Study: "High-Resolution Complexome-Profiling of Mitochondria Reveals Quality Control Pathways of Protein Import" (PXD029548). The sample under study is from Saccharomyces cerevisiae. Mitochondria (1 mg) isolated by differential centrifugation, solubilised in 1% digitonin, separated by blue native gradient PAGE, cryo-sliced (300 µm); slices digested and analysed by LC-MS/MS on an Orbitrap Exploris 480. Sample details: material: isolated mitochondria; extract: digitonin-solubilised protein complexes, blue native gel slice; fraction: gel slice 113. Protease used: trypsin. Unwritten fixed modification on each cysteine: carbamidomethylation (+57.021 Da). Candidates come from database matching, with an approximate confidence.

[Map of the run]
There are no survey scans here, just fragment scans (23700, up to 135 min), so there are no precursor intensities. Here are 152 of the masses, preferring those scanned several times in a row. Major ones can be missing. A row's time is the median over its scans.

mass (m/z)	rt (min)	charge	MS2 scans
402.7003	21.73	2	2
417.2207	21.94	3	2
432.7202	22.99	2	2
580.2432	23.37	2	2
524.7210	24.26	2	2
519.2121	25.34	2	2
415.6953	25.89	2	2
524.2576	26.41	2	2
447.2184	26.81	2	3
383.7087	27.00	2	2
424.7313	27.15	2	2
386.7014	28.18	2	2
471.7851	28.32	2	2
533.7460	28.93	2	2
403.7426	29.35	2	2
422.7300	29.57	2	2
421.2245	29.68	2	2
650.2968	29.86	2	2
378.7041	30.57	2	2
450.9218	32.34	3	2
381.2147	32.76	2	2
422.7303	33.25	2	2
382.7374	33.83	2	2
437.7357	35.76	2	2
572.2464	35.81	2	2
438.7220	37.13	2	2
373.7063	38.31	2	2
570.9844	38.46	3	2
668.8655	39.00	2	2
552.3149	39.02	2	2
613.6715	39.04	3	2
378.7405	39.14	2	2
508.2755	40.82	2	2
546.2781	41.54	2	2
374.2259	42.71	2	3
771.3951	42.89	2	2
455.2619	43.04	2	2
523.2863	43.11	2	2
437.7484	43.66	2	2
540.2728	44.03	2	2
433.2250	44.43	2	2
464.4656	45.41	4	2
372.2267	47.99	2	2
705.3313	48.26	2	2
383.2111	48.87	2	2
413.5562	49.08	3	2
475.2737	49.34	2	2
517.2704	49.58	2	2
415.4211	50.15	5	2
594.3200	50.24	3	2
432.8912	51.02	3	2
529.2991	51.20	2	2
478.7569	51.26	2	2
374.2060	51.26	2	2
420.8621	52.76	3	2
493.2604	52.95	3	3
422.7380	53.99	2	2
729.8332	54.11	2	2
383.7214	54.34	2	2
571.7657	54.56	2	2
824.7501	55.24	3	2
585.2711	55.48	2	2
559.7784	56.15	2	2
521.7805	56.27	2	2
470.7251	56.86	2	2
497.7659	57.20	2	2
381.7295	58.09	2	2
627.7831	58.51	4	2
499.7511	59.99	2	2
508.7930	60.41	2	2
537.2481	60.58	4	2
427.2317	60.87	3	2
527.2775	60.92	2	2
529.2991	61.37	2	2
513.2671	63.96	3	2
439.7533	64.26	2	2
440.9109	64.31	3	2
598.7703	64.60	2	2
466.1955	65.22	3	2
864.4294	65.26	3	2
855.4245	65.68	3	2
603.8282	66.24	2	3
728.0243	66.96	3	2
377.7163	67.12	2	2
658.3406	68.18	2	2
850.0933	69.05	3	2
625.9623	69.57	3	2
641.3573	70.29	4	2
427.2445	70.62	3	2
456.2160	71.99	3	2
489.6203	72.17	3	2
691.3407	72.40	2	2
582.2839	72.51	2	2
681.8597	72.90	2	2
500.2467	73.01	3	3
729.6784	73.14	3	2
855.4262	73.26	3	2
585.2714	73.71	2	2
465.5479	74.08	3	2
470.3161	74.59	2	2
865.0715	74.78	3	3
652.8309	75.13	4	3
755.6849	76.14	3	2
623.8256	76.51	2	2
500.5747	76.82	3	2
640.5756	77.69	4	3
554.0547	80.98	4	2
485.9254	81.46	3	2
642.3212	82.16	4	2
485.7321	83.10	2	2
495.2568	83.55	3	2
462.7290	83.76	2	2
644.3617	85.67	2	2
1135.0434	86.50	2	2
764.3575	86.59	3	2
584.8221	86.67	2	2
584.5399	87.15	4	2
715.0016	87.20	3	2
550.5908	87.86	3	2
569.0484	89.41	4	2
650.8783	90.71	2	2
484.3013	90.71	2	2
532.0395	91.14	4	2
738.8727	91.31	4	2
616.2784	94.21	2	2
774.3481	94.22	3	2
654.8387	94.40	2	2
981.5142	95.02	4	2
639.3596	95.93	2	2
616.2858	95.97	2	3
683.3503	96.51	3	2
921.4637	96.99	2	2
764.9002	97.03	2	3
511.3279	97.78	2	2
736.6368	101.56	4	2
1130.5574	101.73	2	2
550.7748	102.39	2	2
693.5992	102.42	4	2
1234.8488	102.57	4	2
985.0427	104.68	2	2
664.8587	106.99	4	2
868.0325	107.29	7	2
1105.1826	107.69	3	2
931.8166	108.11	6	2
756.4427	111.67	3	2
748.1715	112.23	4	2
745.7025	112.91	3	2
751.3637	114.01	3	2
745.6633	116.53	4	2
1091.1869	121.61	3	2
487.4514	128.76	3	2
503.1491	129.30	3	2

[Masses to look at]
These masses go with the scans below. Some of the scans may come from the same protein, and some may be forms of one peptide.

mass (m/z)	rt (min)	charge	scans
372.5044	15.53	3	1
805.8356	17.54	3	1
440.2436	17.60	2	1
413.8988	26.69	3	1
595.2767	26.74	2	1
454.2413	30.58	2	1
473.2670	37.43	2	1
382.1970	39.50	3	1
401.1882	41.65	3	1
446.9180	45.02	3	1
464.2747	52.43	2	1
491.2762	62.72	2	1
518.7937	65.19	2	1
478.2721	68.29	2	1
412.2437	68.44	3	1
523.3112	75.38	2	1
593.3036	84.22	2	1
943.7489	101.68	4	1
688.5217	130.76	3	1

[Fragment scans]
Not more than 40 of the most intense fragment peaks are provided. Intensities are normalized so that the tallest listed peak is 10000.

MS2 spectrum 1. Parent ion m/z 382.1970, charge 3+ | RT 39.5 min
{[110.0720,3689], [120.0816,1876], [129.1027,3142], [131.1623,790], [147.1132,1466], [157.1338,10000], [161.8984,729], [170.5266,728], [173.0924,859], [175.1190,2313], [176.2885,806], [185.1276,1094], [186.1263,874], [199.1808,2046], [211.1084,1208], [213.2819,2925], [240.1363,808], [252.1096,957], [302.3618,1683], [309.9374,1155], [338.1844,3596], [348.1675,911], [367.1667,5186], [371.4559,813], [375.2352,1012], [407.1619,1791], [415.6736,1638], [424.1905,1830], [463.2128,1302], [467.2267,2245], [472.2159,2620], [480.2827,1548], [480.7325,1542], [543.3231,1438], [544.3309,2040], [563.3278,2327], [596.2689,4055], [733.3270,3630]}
Fragment ions: y_1+ at 175.1190; y_2+ at 338.1844; y_3+ at 467.2267; y_4+ at 596.2689; y_5+ at 733.3270; y_5++ at 367.1667; y_6++ at 424.1905; y_7++ at 480.7325; b_2+ at 185.1276; y_6-NH3++ at 415.6736; y_7-NH3++ at 472.2159; a_2+ at 157.1338; internal-NH at 252.1096; imm H at 110.0720
First choice: AILNHEEYR (very high, 99%)
Protein: Ubiquitin carboxyl-terminal hydrolase 16 (UBP16, Q02863)

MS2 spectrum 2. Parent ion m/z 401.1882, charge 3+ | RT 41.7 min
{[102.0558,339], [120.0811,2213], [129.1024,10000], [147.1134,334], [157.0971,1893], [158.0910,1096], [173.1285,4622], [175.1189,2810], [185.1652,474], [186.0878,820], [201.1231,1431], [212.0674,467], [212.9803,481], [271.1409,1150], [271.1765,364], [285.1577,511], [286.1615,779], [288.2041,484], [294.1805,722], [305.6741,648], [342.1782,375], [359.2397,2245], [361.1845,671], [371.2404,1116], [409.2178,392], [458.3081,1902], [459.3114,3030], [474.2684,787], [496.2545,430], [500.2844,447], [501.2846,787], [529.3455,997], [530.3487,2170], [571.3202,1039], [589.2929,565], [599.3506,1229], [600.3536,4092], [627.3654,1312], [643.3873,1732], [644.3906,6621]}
Fragment ions: y_1+ at 175.1189; y_3+ at 409.2178; y_4+ at 496.2545; y_1-NH3+ at 158.0910; imm E at 102.0558; imm F at 120.0811
First choice: FGKEDESSFR (moderate, 65%) / something else (very low, 35%)
Protein: Ubiquitin carboxyl-terminal hydrolase 16 (UBP16, Q02863), if the peptide is right

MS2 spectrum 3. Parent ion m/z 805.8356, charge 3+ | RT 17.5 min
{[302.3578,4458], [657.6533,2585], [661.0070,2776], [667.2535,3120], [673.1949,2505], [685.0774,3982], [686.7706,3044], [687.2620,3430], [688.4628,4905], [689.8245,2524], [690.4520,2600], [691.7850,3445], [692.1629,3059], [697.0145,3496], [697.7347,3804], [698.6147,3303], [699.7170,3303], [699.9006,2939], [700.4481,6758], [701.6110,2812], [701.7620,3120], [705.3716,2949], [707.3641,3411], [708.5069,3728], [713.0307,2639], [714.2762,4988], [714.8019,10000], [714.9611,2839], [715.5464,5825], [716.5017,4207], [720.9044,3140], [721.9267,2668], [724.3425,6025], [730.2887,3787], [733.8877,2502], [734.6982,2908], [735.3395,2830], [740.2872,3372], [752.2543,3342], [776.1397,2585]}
Fragment ions: none made
First choice: none found

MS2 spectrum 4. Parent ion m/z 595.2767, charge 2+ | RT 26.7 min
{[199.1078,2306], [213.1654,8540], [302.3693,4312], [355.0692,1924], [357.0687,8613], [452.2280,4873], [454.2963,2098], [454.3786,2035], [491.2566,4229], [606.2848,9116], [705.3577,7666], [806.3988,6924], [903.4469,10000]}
Fragment ions: y_4+ at 491.2566; y_5+ at 606.2848; y_6+ at 705.3577; y_7+ at 806.3988; y_8+ at 903.4469; y_8++ at 452.2280; internal-PT at 199.1078
First choice: GDNPTVDNTTR (very high, 99%)
Protein: Ubiquitin carboxyl-terminal hydrolase 16 (UBP16, Q02863)

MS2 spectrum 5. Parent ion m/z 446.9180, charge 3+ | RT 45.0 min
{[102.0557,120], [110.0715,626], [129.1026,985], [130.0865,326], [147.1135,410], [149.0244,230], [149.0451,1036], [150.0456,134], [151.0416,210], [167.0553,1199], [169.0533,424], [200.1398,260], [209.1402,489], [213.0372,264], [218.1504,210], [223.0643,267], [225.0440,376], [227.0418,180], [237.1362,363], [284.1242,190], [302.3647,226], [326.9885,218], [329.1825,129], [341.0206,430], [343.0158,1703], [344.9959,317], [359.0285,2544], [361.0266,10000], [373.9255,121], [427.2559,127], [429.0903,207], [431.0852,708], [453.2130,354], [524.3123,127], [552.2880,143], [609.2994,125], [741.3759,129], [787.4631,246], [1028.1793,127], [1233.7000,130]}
Fragment ions: y_1+ at 147.1135; y_7+ at 787.4631; b_2+ at 237.1362; b_4+ at 453.2130; b_5+ at 552.2880; b_6+ at 609.2994; y_1-H2O+ at 129.1026; y_1-NH3+ at 130.0865; a_2+ at 209.1402; imm E at 102.0557; imm H at 110.0715
First choice: HVSEVGDKLNLK (high, 90%)
Protein: Serine palmitoyltransferase 2 (LCB2, P40970)

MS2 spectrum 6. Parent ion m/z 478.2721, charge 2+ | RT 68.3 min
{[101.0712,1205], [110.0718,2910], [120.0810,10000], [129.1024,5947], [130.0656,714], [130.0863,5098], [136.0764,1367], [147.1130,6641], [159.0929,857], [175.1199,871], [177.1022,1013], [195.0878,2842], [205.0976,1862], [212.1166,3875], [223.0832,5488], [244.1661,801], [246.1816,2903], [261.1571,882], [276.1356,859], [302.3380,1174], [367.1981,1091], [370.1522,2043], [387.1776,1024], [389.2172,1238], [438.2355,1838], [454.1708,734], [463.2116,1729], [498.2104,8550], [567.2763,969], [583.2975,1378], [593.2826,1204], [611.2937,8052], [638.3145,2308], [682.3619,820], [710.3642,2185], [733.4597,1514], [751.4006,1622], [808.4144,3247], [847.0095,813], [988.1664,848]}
Fragment ions: y_1+ at 147.1130; y_2+ at 246.1816; y_6+ at 733.4597; b_2+ at 223.0832; b_3+ at 370.1522; b_4+ at 498.2104; b_5+ at 611.2937; b_6+ at 710.3642; y_1-H2O+ at 129.1024; y_1-NH3+ at 130.0863; b_5-H2O+ at 593.2826; a_2+ at 195.0878; a_5+ at 583.2975; internal-FQ at 276.1356; internal-FQL at 389.2172; imm Q at 101.0712; imm H at 110.0718; imm F at 120.0810
First choice: [Formyl]-GHFQLVVK (high, 90%)
Protein: NADH-cytochrome b5 reductase 2 (MCR1, P36060)

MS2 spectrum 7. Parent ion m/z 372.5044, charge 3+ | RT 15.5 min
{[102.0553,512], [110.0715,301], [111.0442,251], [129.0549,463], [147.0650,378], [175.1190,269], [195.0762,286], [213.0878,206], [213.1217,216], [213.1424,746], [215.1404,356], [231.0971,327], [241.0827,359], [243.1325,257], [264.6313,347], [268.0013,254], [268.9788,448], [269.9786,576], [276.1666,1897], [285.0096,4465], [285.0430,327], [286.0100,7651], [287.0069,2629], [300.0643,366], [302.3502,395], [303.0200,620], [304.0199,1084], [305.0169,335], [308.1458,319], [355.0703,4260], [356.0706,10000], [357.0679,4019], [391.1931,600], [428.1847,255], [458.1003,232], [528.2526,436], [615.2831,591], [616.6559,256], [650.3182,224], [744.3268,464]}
Fragment ions: y_1+ at 175.1190; y_2+ at 276.1666; y_3+ at 391.1931; y_4+ at 528.2526; y_4++ at 264.6313; y_5+ at 615.2831; y_5++ at 308.1458; y_6+ at 744.3268; b_2+ at 243.1325; y_7-H2O++ at 428.1847; a_2+ at 215.1404; imm E at 102.0553; imm H at 110.0715
First choice: IEEESHDTR (high, 90%)
Protein: NADH-cytochrome b5 reductase 2 (MCR1, P36060)

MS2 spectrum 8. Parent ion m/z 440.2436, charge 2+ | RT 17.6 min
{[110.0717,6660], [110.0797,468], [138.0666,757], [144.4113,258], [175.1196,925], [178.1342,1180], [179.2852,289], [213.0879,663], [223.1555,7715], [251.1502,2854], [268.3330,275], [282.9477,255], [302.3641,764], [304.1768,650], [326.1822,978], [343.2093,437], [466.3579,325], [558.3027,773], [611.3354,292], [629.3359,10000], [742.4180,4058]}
Fragment ions: y_1+ at 175.1196; y_3+ at 343.2093; y_5+ at 558.3027; y_6+ at 629.3359; y_7+ at 742.4180; b_2+ at 251.1502; y_3-NH3+ at 326.1822; y_6-H2O+ at 611.3354; b_3-H2O+ at 304.1768; a_2+ at 223.1555; imm H at 110.0717
First choice: HIATNPAR (very high, 99%)
Protein: Peptidyl-tRNA hydrolase 2 (PTH2, P34222)

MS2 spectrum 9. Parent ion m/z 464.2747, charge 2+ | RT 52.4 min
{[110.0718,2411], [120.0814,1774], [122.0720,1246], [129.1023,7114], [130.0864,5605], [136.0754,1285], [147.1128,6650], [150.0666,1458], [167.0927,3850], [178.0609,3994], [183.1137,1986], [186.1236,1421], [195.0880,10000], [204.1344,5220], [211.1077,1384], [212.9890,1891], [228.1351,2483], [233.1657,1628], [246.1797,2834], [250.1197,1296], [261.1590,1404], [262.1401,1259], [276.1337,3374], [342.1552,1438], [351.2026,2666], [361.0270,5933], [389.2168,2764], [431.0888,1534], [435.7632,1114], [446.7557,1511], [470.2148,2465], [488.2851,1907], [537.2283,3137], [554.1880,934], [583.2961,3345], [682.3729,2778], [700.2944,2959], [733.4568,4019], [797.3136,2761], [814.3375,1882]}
Against scan 6, this peptide measures about 27.99 Da lighter. The peaks in common include that scan's y_1+, y_2+ and y_6+. Shifted by that mass: that scan's b_2+ to 195.0880, b_3+ to 342.1552, b_4+ to 470.2148, b_5+ to 583.2961, b_6+ to 682.3729.
Fragment ions: y_1+ at 147.1128; y_2+ at 246.1797; y_6+ at 733.4568; y_7++ at 435.7632; b_2+ at 195.0880; b_3+ at 342.1552; b_4+ at 470.2148; b_5+ at 583.2961; b_6+ at 682.3729; y_1-H2O+ at 129.1023; y_1-NH3+ at 130.0864; a_2+ at 167.0927; internal-FQ at 276.1337; internal-FQL at 389.2168; internal-FQLV at 488.2851; imm H at 110.0718; imm F at 120.0814
First choice: GHFQLVVK (very high, 99%)
Protein: NADH-cytochrome b5 reductase 2 (MCR1, P36060)

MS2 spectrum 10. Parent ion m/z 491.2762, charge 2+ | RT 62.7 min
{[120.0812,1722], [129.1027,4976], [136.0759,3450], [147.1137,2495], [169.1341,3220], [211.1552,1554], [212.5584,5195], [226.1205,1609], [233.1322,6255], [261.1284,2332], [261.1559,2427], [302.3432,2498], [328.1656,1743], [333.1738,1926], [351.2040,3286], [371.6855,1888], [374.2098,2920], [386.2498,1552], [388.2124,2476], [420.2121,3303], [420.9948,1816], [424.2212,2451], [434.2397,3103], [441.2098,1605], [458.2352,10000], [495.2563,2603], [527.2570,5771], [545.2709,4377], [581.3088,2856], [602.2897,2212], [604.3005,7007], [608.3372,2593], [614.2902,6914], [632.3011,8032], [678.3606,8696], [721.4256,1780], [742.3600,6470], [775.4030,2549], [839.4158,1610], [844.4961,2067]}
Fragment ions: y_1+ at 147.1137; y_2+ at 261.1559; y_3+ at 424.2212; y_4+ at 495.2563; y_5+ at 608.3372; y_6+ at 721.4256; b_2+ at 261.1284; b_3+ at 374.2098; y_1-H2O+ at 129.1027; a_2+ at 233.1322; imm Y at 136.0759
First choice: M[Oxidation]LLIAYNK (very high, 99%)
Protein: Putative COX1/OXI3 intron 2 protein (AI2, P03876)
Further peaks fit a co-eluting peptide: RVSDSSPPFM[Oxidation]FGK/3 at m/z 490.91, with y_3+ at 351.2040; b_4+ at 458.2352; b_5+ at 545.2709; b_6+ at 632.3011; y_6+ at 742.3600; y_7+ at 839.4158

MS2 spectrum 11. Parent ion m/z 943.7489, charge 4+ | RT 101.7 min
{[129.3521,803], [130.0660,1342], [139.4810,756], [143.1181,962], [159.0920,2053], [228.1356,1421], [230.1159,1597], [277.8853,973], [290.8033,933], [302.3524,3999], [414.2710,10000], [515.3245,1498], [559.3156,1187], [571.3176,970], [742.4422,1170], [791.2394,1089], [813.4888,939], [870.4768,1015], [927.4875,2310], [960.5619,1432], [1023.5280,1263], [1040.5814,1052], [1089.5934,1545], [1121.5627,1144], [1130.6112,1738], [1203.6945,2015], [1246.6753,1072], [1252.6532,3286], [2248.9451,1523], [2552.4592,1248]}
Fragment ions: none made
First choice: no reliable match

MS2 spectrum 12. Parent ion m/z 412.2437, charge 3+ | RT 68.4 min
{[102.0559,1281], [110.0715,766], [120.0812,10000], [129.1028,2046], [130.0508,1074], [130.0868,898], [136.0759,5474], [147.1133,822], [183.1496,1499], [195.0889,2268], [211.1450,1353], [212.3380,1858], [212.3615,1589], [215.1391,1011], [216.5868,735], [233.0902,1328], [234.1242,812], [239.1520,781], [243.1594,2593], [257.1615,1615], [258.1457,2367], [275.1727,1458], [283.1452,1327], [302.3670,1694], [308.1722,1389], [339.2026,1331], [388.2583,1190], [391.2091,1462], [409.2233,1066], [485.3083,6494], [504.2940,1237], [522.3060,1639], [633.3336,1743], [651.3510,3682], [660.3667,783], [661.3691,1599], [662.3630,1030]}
Fragment ions: y_1+ at 147.1133; y_2+ at 275.1727; y_3+ at 388.2583; y_4+ at 485.3083; y_4++ at 243.1594; b_2+ at 195.0889; b_3+ at 308.1722; b_4+ at 409.2233; b_5+ at 522.3060; b_6+ at 651.3510; y_1-H2O+ at 129.1028; y_1-NH3+ at 130.0868; y_2-H2O+ at 257.1615; y_2-NH3+ at 258.1457; b_4-H2O+ at 391.2091; b_5-H2O+ at 504.2940; b_6-H2O+ at 633.3336; internal-PL-CO at 183.1496; internal-PL at 211.1450; internal-LT at 215.1391; internal-PLQ at 339.2026; imm E at 102.0559; imm H at 110.0715
First choice: GHLTLEVPLQK (very high, 99%)
Protein: Mitochondrial metal transporter 1 (MMT1, Q03218)

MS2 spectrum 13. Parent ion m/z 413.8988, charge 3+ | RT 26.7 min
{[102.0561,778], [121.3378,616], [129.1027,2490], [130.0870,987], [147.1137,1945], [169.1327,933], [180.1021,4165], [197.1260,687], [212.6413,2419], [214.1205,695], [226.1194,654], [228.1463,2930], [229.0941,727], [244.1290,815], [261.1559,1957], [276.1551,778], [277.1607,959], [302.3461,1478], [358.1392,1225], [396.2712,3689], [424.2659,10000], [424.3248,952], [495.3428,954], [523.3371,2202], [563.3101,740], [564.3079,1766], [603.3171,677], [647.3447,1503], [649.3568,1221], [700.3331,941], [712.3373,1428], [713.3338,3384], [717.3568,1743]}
Fragment ions: y_1+ at 147.1137; y_2+ at 261.1559; y_5+ at 603.3171; y_6+ at 717.3568; b_2+ at 228.1463; b_4+ at 424.2659; b_5+ at 523.3371; y_1-H2O+ at 129.1027; y_1-NH3+ at 130.0870; y_2-NH3+ at 244.1290; y_6-NH3+ at 700.3331; a_4+ at 396.2712; a_5+ at 495.3428; internal-VN at 214.1205; internal-NN at 229.0941; internal-NNE at 358.1392; imm E at 102.0561
First choice: RAPVVNNEVNK (very high, 99%)
Protein: Ubiquitin carboxyl-terminal hydrolase 16 (UBP16, Q02863)

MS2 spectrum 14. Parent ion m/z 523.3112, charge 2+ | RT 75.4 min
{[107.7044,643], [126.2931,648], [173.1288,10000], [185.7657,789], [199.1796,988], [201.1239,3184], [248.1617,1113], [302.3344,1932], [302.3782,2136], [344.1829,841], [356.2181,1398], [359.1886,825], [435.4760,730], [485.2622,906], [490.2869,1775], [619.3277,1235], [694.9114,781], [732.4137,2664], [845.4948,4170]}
Fragment ions: y_2+ at 248.1617; y_4+ at 490.2869; y_5+ at 619.3277; y_6+ at 732.4137; y_7+ at 845.4948; b_2+ at 201.1239; y_3-H2O+ at 359.1886; a_2+ at 173.1288; internal-LET at 344.1829; internal-LLE at 356.2181; internal-LELE at 485.2622
First choice: TVLLELETK (very high, 99%)
Protein: Ubiquitin carboxyl-terminal hydrolase 16 (UBP16, Q02863)

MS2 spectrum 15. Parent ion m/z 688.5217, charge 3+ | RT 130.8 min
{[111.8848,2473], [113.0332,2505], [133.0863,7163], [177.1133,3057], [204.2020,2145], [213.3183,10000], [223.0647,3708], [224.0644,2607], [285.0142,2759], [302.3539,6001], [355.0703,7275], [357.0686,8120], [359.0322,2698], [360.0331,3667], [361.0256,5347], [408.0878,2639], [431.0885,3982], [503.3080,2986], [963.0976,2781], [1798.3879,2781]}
Fragment ions: none made
First choice: unidentified

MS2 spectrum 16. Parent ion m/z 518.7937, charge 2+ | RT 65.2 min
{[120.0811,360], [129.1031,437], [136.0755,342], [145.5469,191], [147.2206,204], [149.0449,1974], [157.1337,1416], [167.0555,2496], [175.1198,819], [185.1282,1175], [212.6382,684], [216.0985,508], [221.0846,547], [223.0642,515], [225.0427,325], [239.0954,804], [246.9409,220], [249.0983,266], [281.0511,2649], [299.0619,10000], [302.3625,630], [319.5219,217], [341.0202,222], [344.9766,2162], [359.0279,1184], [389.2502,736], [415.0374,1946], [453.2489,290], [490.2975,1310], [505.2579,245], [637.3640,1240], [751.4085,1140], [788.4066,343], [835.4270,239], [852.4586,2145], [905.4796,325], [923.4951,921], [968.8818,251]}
Fragment ions: y_1+ at 175.1198; y_3+ at 389.2502; y_4+ at 490.2975; y_5+ at 637.3640; y_6+ at 751.4085; y_7+ at 852.4586; y_8+ at 923.4951; b_2+ at 185.1282; y_7-NH3+ at 835.4270; y_8-H2O+ at 905.4796; y_8-H2O++ at 453.2489; a_2+ at 157.1337; imm F at 120.0811
First choice: LATNFTTLR (very high, 99%)
Protein: Putative COX1/OXI3 intron 2 protein (AI2, P03876)

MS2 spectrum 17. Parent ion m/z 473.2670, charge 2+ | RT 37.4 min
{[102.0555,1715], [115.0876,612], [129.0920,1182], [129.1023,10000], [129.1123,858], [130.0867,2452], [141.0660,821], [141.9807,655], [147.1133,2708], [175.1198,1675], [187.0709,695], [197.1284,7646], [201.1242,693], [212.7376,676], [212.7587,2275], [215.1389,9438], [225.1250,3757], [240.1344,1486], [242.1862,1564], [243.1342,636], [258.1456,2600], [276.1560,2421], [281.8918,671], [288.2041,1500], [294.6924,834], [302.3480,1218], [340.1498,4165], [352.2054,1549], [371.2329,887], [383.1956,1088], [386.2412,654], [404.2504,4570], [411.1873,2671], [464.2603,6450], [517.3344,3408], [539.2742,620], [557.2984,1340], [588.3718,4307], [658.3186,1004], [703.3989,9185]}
Fragment ions: y_1+ at 147.1133; y_2+ at 276.1560; y_3+ at 404.2504; y_4+ at 517.3344; y_5+ at 588.3718; y_5++ at 294.6924; y_6+ at 703.3989; y_6++ at 352.2054; b_2+ at 243.1342; y_1-H2O+ at 129.1023; y_1-NH3+ at 130.0867; y_2-H2O+ at 258.1456; y_3-H2O+ at 386.2412; b_2-H2O+ at 225.1250; b_3-H2O+ at 340.1498; b_4-H2O+ at 411.1873; a_1+ at 102.0555; a_2+ at 215.1389; p-H2O++ at 464.2603; internal-DA at 187.0709; internal-LK at 242.1862
First choice: ELDALKEK (very high, 99%)
Protein: NADH-cytochrome b5 reductase 2 (MCR1, P36060)

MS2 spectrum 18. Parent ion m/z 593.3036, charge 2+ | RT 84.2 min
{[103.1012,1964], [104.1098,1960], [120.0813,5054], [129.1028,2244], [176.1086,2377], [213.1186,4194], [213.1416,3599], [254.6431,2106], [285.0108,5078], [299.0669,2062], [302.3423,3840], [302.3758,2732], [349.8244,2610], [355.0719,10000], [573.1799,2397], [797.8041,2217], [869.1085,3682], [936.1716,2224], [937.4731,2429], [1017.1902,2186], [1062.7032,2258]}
Fragment ions: none made
First choice: no confident match

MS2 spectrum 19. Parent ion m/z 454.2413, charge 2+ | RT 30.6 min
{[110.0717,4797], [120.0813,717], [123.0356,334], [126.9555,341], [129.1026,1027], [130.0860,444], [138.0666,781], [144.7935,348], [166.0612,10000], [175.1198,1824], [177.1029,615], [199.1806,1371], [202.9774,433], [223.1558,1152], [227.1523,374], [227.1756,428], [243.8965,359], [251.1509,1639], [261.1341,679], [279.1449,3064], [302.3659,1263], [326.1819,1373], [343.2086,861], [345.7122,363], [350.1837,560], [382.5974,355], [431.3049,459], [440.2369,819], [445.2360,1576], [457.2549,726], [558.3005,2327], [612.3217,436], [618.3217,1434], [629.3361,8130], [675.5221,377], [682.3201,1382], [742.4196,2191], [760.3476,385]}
Against scan 8, the neutral mass is about 28.00 Da heavier. The peaks in common include that scan's y_1+, y_3+, y_5+, y_6+ and y_7+. Shifted by that mass: scan 8's b_2+ to 279.1449.
Fragment ions: y_1+ at 175.1198; y_3+ at 343.2086; y_4+ at 457.2549; y_5+ at 558.3005; y_6+ at 629.3361; y_7+ at 742.4196; b_1+ at 166.0612; b_2+ at 279.1449; b_3+ at 350.1837; y_3-NH3+ at 326.1819; b_2-H2O+ at 261.1341; a_1+ at 138.0666; a_2+ at 251.1509; p-H2O++ at 445.2360; imm H at 110.0717
First choice: [Formyl]-HIATNPAR (high, 90%)
Protein: Peptidyl-tRNA hydrolase 2 (PTH2, P34222)

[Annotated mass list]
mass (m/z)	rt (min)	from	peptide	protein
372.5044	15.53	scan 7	IEEESHDTR	MCR1
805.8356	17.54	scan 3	no label	-
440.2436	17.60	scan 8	HIATNPAR	PTH2
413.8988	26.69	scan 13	RAPVVNNEVNK	UBP16
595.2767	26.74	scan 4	GDNPTVDNTTR	UBP16
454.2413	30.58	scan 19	[Formyl]-HIATNPAR	PTH2
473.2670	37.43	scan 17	ELDALKEK	MCR1
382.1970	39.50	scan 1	AILNHEEYR	UBP16
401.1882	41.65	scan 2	FGKEDESSFR (uncertain)	UBP16, if the peptide is right
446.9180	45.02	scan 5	HVSEVGDKLNLK	LCB2
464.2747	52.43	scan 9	GHFQLVVK	MCR1
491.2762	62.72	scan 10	M[Oxidation]LLIAYNK	AI2
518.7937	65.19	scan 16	LATNFTTLR	AI2
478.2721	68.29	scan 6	[Formyl]-GHFQLVVK	MCR1
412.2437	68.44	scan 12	GHLTLEVPLQK	MMT1
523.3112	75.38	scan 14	TVLLELETK	UBP16
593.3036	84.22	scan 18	no label	-
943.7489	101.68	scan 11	no label	-
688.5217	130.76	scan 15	no label	-

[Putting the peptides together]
- Scans 1, 4, 13 and 14: 4 peptides of Ubiquitin carboxyl-terminal hydrolase 16 (UBP16, Q02863). These scans cover residues 86-94, 101-111, 268-276 and 429-439 of its 499 residues. Scan 2 may belong here too.
- Scans 6, 7, 9 and 17: 3 peptides of NADH-cytochrome b5 reductase 2 (MCR1, P36060). These scans cover residues 61-69, 116-123 and 208-215 of its 302 residues.
- Scans 10 and 16: 2 peptides of Putative COX1/OXI3 intron 2 protein (AI2, P03876). These scans cover residues 294-301 and 699-707 of its 854 residues.